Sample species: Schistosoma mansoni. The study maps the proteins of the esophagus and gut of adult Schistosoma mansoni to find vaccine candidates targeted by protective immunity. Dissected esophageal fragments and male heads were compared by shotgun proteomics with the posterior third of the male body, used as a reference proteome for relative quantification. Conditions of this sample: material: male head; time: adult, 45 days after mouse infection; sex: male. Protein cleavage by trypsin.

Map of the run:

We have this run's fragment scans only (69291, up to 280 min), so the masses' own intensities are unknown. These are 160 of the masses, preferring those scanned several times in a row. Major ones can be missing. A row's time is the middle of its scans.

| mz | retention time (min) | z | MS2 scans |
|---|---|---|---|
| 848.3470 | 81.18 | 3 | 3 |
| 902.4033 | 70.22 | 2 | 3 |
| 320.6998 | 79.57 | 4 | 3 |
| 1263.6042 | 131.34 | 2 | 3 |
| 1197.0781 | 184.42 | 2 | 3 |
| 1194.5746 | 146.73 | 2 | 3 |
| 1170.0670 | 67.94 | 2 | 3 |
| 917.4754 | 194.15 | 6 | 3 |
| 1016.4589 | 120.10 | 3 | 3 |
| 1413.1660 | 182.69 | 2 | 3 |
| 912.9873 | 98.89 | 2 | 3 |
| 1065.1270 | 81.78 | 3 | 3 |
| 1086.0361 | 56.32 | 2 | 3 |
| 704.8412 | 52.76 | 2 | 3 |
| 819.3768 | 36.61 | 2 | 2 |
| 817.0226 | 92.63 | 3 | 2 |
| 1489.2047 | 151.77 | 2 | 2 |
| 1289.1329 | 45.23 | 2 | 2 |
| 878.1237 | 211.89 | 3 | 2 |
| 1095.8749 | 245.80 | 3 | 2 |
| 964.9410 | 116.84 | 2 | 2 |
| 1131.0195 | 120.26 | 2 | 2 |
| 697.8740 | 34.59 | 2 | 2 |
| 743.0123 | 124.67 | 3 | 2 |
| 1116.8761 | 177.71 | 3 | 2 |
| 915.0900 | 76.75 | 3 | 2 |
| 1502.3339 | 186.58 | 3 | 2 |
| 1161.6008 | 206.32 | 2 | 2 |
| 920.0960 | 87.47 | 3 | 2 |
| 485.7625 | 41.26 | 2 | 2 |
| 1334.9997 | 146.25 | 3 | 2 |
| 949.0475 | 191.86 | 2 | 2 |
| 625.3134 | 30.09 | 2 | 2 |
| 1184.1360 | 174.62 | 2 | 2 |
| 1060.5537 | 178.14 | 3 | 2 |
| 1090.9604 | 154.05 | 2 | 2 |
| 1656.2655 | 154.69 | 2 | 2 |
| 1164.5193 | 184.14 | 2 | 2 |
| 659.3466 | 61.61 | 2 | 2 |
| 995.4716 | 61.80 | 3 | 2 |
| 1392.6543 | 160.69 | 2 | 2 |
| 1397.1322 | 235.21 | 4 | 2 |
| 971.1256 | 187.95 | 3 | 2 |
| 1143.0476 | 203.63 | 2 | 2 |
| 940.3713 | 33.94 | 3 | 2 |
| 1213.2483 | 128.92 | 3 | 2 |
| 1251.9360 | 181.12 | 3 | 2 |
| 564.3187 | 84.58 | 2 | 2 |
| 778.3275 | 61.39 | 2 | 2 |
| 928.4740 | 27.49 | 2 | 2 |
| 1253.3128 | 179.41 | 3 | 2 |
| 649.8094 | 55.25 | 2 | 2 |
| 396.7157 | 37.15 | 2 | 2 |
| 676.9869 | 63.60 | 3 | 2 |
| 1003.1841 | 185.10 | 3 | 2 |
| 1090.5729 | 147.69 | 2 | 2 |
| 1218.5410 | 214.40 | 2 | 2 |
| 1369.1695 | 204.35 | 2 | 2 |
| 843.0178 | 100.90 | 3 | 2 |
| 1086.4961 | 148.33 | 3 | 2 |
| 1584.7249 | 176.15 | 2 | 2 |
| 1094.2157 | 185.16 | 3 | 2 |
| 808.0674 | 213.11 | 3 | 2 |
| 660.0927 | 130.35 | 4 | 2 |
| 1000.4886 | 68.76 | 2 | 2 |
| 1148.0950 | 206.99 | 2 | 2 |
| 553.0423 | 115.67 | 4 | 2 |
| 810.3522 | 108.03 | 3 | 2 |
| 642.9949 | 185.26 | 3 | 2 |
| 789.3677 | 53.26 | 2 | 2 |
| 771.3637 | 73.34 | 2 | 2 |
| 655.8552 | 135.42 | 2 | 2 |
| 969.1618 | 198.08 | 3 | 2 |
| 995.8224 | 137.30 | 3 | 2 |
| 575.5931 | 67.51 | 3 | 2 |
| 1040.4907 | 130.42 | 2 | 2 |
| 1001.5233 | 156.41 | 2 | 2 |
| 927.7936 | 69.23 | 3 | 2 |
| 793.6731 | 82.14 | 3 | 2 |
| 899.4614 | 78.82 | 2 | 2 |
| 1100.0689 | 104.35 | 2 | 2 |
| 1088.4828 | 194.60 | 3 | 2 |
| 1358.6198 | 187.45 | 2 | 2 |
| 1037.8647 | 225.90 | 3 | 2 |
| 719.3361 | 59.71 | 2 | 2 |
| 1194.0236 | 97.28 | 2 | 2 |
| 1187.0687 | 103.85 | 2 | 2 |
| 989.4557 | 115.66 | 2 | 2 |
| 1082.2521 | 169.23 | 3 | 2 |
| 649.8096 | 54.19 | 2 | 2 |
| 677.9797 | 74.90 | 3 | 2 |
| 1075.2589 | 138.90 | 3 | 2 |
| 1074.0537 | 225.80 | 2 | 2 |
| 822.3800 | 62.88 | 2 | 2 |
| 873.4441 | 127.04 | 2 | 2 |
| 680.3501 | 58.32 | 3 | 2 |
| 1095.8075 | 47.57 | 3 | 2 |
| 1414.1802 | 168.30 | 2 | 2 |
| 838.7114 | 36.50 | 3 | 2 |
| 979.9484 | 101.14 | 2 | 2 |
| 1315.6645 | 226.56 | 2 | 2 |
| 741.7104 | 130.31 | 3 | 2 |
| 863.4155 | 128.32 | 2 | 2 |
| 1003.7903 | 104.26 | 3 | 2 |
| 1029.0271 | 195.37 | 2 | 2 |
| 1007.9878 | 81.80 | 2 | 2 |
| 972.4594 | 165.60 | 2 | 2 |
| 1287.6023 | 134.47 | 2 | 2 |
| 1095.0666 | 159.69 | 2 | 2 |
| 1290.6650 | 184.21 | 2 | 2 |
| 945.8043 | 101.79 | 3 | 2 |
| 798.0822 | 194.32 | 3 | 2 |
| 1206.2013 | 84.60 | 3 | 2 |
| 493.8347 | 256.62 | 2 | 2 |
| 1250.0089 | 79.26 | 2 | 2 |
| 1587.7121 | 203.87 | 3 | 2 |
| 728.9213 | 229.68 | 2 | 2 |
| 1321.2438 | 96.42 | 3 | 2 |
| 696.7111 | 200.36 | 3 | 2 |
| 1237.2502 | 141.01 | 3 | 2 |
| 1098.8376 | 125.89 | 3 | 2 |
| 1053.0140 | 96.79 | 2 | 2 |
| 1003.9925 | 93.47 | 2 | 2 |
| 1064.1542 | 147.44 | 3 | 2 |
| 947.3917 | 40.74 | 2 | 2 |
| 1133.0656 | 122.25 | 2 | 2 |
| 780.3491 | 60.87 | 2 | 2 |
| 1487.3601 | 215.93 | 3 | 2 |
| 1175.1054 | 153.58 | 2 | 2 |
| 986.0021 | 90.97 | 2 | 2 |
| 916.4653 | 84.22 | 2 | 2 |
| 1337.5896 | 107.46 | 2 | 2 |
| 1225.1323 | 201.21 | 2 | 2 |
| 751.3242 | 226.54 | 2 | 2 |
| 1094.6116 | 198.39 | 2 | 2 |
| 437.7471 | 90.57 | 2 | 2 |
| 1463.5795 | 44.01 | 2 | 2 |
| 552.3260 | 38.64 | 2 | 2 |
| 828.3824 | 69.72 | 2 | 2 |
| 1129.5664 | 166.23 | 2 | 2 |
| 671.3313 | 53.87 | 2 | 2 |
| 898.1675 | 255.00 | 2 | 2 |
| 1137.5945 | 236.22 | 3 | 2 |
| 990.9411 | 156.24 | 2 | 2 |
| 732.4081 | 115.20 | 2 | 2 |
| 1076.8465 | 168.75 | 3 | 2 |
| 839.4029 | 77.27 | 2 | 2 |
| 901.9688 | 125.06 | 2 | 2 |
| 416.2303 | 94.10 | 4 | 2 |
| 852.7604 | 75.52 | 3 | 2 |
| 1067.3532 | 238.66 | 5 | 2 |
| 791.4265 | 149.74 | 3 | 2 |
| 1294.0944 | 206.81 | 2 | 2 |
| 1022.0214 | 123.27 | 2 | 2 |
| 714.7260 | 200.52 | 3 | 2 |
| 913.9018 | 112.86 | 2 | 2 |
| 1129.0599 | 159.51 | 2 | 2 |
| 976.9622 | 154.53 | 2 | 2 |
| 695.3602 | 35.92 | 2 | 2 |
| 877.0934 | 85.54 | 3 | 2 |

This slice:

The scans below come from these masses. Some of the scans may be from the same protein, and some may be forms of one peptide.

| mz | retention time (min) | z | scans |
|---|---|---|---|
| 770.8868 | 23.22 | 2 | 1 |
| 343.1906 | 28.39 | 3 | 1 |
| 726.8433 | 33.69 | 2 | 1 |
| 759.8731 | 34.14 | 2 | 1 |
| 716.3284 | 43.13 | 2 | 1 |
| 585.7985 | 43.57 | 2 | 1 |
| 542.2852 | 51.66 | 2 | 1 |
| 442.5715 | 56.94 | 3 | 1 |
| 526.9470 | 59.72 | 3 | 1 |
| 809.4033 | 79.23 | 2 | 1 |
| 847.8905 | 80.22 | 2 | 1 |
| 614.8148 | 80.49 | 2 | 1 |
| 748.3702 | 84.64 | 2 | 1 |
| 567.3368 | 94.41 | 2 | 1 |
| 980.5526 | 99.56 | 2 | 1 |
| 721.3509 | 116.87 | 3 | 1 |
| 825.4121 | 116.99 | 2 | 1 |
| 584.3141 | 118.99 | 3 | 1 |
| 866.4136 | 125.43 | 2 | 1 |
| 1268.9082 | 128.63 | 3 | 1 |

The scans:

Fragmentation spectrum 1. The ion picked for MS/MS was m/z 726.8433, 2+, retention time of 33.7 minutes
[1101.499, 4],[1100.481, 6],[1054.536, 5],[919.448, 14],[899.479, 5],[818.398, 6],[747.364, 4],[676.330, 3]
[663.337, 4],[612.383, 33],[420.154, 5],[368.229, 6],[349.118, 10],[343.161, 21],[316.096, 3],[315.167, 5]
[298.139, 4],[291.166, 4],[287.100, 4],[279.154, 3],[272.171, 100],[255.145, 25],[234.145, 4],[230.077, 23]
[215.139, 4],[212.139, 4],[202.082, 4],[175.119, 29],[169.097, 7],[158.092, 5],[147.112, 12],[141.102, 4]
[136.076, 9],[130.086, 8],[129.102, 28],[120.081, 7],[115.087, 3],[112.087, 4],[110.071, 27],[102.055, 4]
Interpreted peaks: {"112.09": "Imm-R-NH3", "158.09": "y1-NH3", "175.12": "y1", "202.08": "b2", "215.14": "internal LT", "255.15": "y2-NH3", "272.17": "y2", "349.12": "b3", "420.15": "b4", "676.33": "y6", "747.36": "y7", "818.40": "y8", "919.45": "y9"}
Top candidate: NSM(+15.99)ALTAASTTDPR with an M+1 precursor (prob. 90%)
Source protein: Putative alpha-amylase (A0A3Q0KEK4)

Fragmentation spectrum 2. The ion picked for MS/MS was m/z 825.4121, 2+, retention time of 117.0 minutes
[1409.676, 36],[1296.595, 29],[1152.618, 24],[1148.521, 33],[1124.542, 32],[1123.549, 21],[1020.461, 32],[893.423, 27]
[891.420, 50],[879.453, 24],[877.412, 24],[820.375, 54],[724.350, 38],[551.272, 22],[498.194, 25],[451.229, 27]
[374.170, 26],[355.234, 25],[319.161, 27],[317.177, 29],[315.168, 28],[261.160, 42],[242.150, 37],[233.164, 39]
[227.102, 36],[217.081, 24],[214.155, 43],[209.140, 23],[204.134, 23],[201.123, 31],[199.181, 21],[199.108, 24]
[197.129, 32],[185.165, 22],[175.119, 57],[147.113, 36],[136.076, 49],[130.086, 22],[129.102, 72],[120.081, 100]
Interpreted peaks: {"120.08": "Imm-F", "175.12": "y1", "214.16": "a2", "242.15": "b2", "355.23": "b3", "820.38": "y7", "891.42": "y8", "1020.46": "y9", "1148.52": "y10"}
Top candidate: QLLFQEAPVC(+57.02)TMGR (prob. 99%)
Source protein: Expressed conserved protein (G4LX32)

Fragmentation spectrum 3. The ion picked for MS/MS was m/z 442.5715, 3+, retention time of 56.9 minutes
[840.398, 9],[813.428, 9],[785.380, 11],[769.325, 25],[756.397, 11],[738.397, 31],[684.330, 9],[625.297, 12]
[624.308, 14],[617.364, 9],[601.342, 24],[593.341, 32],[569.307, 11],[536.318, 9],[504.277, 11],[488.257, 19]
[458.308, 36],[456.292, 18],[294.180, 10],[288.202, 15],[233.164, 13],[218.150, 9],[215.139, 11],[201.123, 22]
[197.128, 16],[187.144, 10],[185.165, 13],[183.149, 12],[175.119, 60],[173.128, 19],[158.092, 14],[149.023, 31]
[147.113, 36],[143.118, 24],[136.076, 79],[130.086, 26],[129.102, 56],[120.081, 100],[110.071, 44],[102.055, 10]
Interpreted peaks: {"102.06": "Imm-E", "158.09": "y1-NH3", "175.12": "y1", "288.20": "y2", "458.31": "y4", "769.33": "b6"}
Top candidate: C(+39.99)KRPEDVGLLR (prob. 35%) / TLLARHPM(+15.99)GDAK (prob. 10%)
Different peptides fit this precursor.
Source protein: Expressed conserved protein (G4LX32), if the peptide is right

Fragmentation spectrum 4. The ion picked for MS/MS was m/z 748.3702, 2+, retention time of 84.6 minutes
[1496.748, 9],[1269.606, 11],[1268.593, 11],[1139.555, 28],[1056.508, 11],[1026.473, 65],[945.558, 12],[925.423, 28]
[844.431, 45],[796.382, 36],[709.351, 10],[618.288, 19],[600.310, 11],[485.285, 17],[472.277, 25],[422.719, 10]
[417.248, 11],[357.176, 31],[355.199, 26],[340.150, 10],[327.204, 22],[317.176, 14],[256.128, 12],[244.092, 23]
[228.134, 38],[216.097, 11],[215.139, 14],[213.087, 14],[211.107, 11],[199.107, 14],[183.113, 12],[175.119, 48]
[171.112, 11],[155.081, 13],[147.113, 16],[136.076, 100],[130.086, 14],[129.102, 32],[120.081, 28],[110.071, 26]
Interpreted peaks: {"136.08": "Imm-Y", "175.12": "y1", "211.11": "b2-NH3", "215.14": "internal LT", "216.10": "internal NE-CO", "228.13": "b2", "244.09": "internal NE", "340.15": "b3-NH3", "357.18": "b3", "417.25": "y3", "709.35": "y5", "796.38": "y6", "925.42": "y7", "1026.47": "y8", "1139.56": "y9", "1268.59": "y10", "1269.61": "y10 iso1"}
Top candidate: INELTESYELER (prob. 99%)
Source protein: Paramyosin (A0A3Q0KEE5)

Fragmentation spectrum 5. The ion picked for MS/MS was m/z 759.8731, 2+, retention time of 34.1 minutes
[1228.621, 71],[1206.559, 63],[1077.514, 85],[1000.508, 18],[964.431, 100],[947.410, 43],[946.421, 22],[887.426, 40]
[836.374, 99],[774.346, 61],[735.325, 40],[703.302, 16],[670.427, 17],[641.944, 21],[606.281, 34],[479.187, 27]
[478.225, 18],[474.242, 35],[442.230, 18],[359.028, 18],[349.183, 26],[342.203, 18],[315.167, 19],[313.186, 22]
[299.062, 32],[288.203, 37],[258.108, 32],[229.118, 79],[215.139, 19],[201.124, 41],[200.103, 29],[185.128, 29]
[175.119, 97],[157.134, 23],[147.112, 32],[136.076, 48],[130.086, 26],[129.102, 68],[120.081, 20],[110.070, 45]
Interpreted peaks: {"157.13": "a2", "175.12": "y1", "185.13": "b2", "200.10": "internal AQ", "258.11": "internal QE", "313.19": "b3", "349.18": "y3", "442.23": "b4", "478.23": "y4", "606.28": "y5", "735.33": "y6", "836.37": "y7", "946.42": "y8-H2O", "947.41": "y8-NH3", "964.43": "y8", "1077.51": "y9", "1206.56": "y10"}
Top candidate: LAQELQTEQESSR (prob. 99%)
Source protein: Paramyosin (A0A3Q0KEE5)

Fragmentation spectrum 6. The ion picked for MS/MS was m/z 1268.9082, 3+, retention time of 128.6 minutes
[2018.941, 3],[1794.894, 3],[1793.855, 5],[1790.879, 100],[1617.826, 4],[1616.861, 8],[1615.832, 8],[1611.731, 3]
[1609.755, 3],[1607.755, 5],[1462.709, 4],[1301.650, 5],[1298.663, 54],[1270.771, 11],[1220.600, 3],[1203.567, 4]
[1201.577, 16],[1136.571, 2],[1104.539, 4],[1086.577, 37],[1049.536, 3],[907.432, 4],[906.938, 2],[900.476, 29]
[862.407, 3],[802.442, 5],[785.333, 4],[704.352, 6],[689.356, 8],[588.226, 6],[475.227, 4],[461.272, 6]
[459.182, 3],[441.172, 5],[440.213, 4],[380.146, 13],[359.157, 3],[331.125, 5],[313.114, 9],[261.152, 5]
Interpreted peaks: {"261.15": "y2", "313.11": "b3-H2O", "331.13": "b3", "359.16": "internal TQE", "440.21": "internal EPVN", "441.17": "b4-H2O", "459.18": "b4", "461.27": "y4", "588.23": "b5", "704.35": "y6", "862.41": "b16 2+", "900.48": "y8", "1201.58": "y11", "1607.76": "y15"}
Top candidate: NDTQEPLSEAEVSHVSSC(+57.02)INGSYVN(+0.98)GEPVNESINK (prob. 85%)
Source protein: Ovule protein (G4V6T7)

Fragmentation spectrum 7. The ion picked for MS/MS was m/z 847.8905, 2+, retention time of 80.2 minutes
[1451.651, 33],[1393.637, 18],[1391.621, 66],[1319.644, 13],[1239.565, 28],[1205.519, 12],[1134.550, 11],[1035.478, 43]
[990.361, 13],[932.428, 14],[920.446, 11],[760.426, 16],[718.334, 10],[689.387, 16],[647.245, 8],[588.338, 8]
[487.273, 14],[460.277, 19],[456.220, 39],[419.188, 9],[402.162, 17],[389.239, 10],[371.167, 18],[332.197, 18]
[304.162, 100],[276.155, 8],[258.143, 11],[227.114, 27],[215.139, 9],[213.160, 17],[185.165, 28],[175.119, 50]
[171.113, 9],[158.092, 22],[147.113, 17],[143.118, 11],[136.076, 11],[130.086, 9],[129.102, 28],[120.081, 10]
Interpreted peaks: {"120.08": "Imm-F", "143.12": "internal LG-CO", "158.09": "y1-NH3", "171.11": "internal LG", "175.12": "y1", "215.14": "internal TL", "227.11": "b2-NH3", "304.16": "y2", "402.16": "y3-NH3", "419.19": "y3", "456.22": "b4", "718.33": "y6", "1239.57": "y10", "1391.62": "b12", "1451.65": "y12"}
Top candidate: SRPDC(+57.02)FTLGIEDER (prob. 90%)
Source protein: Expressed conserved protein (G4LX32)

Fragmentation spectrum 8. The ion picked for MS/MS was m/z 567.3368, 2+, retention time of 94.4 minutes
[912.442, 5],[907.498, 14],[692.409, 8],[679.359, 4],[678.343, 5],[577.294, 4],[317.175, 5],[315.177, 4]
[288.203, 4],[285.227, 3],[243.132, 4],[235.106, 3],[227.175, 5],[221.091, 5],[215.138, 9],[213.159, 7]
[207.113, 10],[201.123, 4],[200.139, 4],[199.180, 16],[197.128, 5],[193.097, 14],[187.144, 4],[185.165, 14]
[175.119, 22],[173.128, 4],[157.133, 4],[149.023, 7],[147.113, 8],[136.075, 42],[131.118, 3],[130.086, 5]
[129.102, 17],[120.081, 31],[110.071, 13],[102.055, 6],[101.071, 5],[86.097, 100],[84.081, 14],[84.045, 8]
Interpreted peaks: {"84.05": "Imm-Q-NH3", "86.10": "Imm-L/I", "101.07": "Imm-Q", "136.08": "Imm-Y", "173.13": "internal LS-CO", "175.12": "y1", "199.18": "a2", "201.12": "internal LS", "227.18": "b2", "907.50": "y7"}
Top candidate: LLSYQILQR (prob. 90%)
Source protein: TIP120 domain-containing protein (A0A5K4FDT4)

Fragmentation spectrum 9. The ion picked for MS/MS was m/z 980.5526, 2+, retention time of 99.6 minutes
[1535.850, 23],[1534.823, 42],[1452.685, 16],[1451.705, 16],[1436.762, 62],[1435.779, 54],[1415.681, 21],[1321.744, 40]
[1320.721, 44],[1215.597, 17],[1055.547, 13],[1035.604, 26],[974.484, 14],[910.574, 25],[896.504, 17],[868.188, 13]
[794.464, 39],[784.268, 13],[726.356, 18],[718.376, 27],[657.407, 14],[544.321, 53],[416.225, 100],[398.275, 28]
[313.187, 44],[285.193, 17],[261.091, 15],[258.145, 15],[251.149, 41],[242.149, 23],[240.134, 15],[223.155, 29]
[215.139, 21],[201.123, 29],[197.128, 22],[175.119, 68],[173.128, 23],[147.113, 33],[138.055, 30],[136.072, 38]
Interpreted peaks: {"175.12": "y1", "223.16": "internal IH-CO", "242.15": "internal QI", "251.15": "internal IH", "285.19": "a4", "313.19": "b4", "416.23": "y4", "544.32": "y5", "657.41": "y6", "794.46": "y7", "1035.60": "y9", "1435.78": "y13", "1534.82": "y14"}
Top candidate: LAAGIVN(+0.98)GLDQIHIKPGSR (prob. 90%)
Source protein: rRNA 2'-O-methyltransferase fibrillarin (A0A3Q0KF71)

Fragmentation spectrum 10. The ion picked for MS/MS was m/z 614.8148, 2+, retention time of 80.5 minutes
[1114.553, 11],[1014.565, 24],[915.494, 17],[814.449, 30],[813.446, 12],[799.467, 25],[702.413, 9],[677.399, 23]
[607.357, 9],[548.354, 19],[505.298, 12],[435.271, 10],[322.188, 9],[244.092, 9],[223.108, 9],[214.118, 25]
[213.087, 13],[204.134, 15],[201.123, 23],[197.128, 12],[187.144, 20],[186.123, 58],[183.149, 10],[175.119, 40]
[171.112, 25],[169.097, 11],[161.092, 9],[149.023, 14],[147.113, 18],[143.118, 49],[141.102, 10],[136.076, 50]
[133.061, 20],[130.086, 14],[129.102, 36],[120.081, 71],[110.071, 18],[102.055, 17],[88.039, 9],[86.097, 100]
Interpreted peaks: {"86.10": "Imm-L/I", "102.06": "Imm-E", "120.08": "Imm-F", "129.10": "y1-H2O", "130.09": "y1-NH3", "136.08": "Imm-Y", "143.12": "a2", "147.11": "y1", "171.11": "b2", "186.12": "y2-H2O", "204.13": "y2", "505.30": "y5"}
Top candidate: AVFNEYTSLGK (prob. 90%)
Source protein: Annexin (G4VI66)

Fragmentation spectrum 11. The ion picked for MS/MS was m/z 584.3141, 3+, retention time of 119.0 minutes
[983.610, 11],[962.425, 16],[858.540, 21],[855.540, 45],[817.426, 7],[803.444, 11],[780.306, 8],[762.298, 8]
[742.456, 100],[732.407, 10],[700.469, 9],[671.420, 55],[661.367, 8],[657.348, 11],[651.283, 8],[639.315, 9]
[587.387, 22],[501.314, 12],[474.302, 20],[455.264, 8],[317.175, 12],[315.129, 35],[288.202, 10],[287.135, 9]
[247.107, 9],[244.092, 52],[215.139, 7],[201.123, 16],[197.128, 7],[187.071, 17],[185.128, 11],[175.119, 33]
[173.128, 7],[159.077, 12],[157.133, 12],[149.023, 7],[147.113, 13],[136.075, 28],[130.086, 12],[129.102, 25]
Interpreted peaks: {"175.12": "y1", "474.30": "y4", "587.39": "y5", "639.32": "b12 2+", "700.47": "y6", "762.30": "b7-H2O", "780.31": "b7", "858.54": "y8"}
Top candidate: SEMHGHTLSALLSIVR (prob. 90%)
Source protein: Annexin (G4VI66)

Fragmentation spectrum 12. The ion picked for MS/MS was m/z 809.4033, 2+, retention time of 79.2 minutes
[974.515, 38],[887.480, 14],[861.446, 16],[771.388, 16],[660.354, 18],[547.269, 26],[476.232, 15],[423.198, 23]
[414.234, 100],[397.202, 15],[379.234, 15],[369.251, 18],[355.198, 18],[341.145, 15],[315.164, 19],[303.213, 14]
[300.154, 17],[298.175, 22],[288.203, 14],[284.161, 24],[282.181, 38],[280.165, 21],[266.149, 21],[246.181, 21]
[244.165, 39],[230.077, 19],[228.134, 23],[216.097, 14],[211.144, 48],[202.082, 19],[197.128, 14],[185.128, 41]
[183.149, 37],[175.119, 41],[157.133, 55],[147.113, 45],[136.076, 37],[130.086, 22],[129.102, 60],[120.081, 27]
Interpreted peaks: {"129.10": "y1-H2O", "130.09": "y1-NH3", "147.11": "y1", "157.13": "a2", "185.13": "b2", "246.18": "y2", "300.15": "b3", "315.16": "internal QSV", "476.23": "y4", "547.27": "y5", "660.35": "y6", "771.39": "y7-NH3", "887.48": "y8", "974.52": "y9"}
Top candidate: ALDSEQSVQLADDVK (prob. 99%)
Source protein: Ovule protein (G4V6T7)

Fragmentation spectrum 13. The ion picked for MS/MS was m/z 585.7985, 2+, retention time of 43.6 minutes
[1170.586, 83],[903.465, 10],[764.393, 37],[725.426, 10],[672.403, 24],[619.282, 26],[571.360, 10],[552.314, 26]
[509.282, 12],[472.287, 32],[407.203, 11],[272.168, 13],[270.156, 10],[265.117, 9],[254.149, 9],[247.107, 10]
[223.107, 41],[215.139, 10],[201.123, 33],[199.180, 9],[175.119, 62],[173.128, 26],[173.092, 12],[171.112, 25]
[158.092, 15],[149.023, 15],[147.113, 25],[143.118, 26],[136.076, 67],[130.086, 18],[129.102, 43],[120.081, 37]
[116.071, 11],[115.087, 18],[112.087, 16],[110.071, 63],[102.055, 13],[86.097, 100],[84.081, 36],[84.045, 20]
Interpreted peaks: {"86.10": "Imm-L/I", "112.09": "Imm-R-NH3", "136.08": "Imm-Y", "158.09": "y1-NH3", "175.12": "y1", "223.11": "a2", "407.20": "b3", "552.31": "y4", "619.28": "b5", "764.39": "y6", "903.47": "y7-NH3", "1170.59": "precursor"}
Top candidate: SYRPDLTYR (prob. 90%)
Source protein: Expressed conserved protein (G4LX32)

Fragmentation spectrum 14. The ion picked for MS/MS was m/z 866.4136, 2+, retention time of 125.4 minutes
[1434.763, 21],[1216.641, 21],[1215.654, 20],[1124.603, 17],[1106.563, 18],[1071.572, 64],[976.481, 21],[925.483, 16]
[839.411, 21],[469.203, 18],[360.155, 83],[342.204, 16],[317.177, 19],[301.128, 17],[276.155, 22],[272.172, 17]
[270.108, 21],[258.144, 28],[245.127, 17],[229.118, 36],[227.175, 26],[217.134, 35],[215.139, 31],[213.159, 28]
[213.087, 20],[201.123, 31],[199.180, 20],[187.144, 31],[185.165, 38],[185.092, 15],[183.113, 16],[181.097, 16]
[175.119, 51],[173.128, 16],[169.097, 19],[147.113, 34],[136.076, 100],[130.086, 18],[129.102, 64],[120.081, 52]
Interpreted peaks: {"120.08": "Imm-F", "129.10": "y1-H2O", "130.09": "y1-NH3", "147.11": "y1", "258.14": "y2-H2O", "276.16": "y2", "1071.57": "y10"}
Top candidate: DGEPFDPNAADTLIEK (prob. 60%)
Source protein: Expressed conserved protein (G4LX32), if the peptide is right

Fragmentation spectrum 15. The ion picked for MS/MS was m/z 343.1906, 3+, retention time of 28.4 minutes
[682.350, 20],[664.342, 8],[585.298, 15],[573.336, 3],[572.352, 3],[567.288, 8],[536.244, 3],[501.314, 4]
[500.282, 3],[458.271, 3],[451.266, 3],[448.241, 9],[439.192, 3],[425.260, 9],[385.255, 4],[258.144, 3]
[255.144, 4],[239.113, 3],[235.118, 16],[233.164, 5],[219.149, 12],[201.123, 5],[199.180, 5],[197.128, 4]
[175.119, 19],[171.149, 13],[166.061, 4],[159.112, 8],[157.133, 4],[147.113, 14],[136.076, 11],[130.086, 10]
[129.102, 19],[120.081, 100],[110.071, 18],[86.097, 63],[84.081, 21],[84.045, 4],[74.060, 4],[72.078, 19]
Interpreted peaks: {"74.06": "y1 2+", "84.05": "Imm-E-H2O", "84.08": "Imm-K-NH3", "110.07": "Imm-H", "120.08": "Imm-F", "129.10": "y1-H2O", "130.09": "y1-NH3", "147.11": "y1", "197.13": "internal VP", "219.15": "a2", "235.12": "internal PH", "239.11": "internal HT", "258.14": "y2-H2O", "439.19": "internal HTAE", "448.24": "y4", "536.24": "internal PHTAE", "567.29": "y5-H2O", "585.30": "y5", "664.34": "y6-H2O", "682.35": "y6"}
Top candidate: FVVPHTAEK (prob. 99%)
Source protein: Ovule protein (G4V6T7)

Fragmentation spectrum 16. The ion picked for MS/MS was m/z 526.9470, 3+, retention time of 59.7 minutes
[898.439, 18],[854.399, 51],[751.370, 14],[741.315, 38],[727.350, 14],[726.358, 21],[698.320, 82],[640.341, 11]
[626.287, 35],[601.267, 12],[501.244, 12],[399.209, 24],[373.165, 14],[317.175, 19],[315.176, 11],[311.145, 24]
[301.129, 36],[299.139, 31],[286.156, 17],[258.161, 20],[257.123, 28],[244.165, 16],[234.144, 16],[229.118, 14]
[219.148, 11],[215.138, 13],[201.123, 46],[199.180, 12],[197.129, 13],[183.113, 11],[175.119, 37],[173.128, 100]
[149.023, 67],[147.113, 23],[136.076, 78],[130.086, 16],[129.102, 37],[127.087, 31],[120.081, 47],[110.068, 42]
Interpreted peaks: {"175.12": "y1", "399.21": "y3", "601.27": "y5", "698.32": "y6", "898.44": "y8"}
Top candidate: NGPVTVITVPSDHSR (prob. 90%)
Source protein: Expressed conserved protein (G4LX32)

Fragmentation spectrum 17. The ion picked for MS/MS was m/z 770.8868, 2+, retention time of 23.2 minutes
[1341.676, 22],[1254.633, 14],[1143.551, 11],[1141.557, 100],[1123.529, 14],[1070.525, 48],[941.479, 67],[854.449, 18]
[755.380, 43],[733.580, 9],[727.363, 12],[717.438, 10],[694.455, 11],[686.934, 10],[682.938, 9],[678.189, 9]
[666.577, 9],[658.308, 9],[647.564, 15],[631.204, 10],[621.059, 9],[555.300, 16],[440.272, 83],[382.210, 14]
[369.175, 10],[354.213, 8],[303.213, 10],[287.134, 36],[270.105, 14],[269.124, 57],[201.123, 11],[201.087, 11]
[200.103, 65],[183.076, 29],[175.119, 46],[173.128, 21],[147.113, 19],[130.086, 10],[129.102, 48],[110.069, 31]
Interpreted peaks: {"110.07": "Imm-H", "173.13": "internal SI-CO", "175.12": "y1", "183.08": "b2-NH3", "200.10": "b2", "201.09": "internal AE", "201.12": "internal SI", "269.12": "b3-H2O", "270.11": "b3-NH3", "287.13": "b3", "303.21": "y2", "382.21": "b4-H2O", "440.27": "y3", "555.30": "y4", "755.38": "y6", "854.45": "y7", "941.48": "y8", "1070.53": "y9", "1141.56": "y10", "1254.63": "y11", "1341.68": "y12"}
Top candidate: AQSIAESVAEDHKR (prob. 99%)
Source protein: Paramyosin (A0A3Q0KEE5)

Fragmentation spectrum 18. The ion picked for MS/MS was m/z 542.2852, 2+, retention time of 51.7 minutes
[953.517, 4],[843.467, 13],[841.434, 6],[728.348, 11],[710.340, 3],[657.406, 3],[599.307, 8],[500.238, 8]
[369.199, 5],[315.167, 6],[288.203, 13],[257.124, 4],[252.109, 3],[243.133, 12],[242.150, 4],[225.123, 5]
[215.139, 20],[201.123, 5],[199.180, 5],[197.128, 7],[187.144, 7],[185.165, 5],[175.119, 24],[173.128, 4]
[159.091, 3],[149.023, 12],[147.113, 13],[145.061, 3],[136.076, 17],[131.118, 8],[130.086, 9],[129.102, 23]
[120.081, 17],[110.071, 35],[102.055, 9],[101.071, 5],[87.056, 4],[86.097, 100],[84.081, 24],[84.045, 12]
Interpreted peaks: {"84.05": "Imm-E-H2O", "86.10": "Imm-L/I", "102.06": "a1", "110.07": "Imm-H", "175.12": "y1", "215.14": "a2", "225.12": "b2-H2O", "243.13": "b2", "369.20": "y3", "500.24": "y4", "599.31": "y5", "710.34": "y6-H2O", "728.35": "y6", "841.43": "y7"}
Top candidate: EIIEVMGHR (prob. 99%)
Source protein: Annexin (G4VI66)

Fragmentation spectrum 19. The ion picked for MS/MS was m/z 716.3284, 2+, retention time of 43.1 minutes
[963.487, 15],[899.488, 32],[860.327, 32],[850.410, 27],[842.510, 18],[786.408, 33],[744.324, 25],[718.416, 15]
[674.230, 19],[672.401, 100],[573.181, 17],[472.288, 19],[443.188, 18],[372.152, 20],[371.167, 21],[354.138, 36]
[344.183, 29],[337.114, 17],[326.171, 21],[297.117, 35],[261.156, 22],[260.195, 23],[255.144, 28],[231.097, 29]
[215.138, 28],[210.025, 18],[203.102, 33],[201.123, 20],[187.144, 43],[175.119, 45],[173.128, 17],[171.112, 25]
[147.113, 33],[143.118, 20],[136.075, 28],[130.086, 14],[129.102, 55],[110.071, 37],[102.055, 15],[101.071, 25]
Interpreted peaks: {"102.06": "Imm-E", "110.07": "Imm-H", "175.12": "y1", "187.14": "a2", "215.14": "b2", "326.17": "b3-H2O", "344.18": "b3", "744.32": "y6"}
Top candidate: TLEAC(+57.02)IHDETSR (prob. 90%)
Source protein: Annexin (G4VI66)

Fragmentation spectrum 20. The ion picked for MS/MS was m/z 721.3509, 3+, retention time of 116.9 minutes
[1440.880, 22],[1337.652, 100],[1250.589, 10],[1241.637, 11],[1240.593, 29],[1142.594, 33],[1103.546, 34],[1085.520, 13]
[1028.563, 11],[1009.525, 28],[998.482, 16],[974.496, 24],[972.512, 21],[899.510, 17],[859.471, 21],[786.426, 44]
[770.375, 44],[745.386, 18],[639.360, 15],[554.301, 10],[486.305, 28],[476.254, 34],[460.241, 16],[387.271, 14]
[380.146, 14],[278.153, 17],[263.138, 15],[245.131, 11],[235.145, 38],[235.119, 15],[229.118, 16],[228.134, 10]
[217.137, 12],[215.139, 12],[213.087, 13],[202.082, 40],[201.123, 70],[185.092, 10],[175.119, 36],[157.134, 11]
Interpreted peaks: {"175.12": "y1", "235.15": "a2", "245.13": "b2-H2O", "263.14": "b2", "486.31": "y4", "859.47": "y7", "974.50": "y8", "1085.52": "y9-H2O", "1103.55": "y9", "1240.59": "y10", "1337.65": "y11"}
Top candidate: VYGFAESAPHEDIMEPTLR (prob. 90%)
Source protein: Annexin (G4VI66)

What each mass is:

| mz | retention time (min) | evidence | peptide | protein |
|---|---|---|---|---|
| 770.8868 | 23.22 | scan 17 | AQSIAESVAEDHKR | Paramyosin (A0A3Q0KEE5) |
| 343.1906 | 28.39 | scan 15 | FVVPHTAEK | Ovule protein (G4V6T7) |
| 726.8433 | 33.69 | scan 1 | NSM(+15.99)ALTAASTTDPR with an M+1 precursor | Putative alpha-amylase (A0A3Q0KEK4) |
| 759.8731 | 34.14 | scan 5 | LAQELQTEQESSR | Paramyosin (A0A3Q0KEE5) |
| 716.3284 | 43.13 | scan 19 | TLEAC(+57.02)IHDETSR | Annexin (G4VI66) |
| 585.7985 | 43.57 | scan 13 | SYRPDLTYR | Expressed conserved protein (G4LX32) |
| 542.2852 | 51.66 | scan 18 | EIIEVMGHR | Annexin (G4VI66) |
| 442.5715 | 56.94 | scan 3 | C(+39.99)KRPEDVGLLR (only a guess) | Expressed conserved protein (G4LX32), if the peptide is right |
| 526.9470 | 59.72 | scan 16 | NGPVTVITVPSDHSR | Expressed conserved protein (G4LX32) |
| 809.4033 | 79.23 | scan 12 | ALDSEQSVQLADDVK | Ovule protein (G4V6T7) |
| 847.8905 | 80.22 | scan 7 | SRPDC(+57.02)FTLGIEDER | Expressed conserved protein (G4LX32) |
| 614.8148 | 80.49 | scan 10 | AVFNEYTSLGK | Annexin (G4VI66) |
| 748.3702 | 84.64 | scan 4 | INELTESYELER | Paramyosin (A0A3Q0KEE5) |
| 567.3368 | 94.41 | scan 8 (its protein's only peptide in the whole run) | LLSYQILQR | TIP120 domain-containing protein (A0A5K4FDT4) (rests on one peptide) |
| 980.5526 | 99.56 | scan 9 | LAAGIVN(+0.98)GLDQIHIKPGSR | rRNA 2'-O-methyltransferase fibrillarin (A0A3Q0KF71) |
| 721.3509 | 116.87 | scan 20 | VYGFAESAPHEDIMEPTLR | Annexin (G4VI66) |
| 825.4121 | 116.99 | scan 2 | QLLFQEAPVC(+57.02)TMGR | Expressed conserved protein (G4LX32) |
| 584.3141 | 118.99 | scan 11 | SEMHGHTLSALLSIVR | Annexin (G4VI66) |
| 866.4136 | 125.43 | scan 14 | DGEPFDPNAADTLIEK (uncertain) | Expressed conserved protein (G4LX32), if the peptide is right |
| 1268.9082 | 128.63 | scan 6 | NDTQEPLSEAEVSHVSSC(+57.02)INGSYVN(+0.98)GEPVNESINK | Ovule protein (G4V6T7) |

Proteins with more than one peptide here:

- Scans 2, 7, 13 and 16: 4 peptides of Expressed conserved protein (G4LX32). These scans cover residues 27-40, 90-98, 108-121 and 179-193 of its 317 residues. Scans 3 and 14 may belong here too.
- Scans 4, 5 and 17: 3 peptides of Paramyosin (A0A3Q0KEE5). These scans cover residues 223-236, 316-327 and 685-697 of its 932 residues.
- Scans 6, 12 and 15: 3 peptides of Ovule protein (G4V6T7). These scans cover residues 8-16, 32-46 and 192-226 of its 291 residues.
- Scans 10, 11, 18, 19 and 20: 5 peptides of Annexin (G4VI66). These scans cover residues 218-236, 263-271, 435-445, 454-469 and 522-533 of its 545 residues.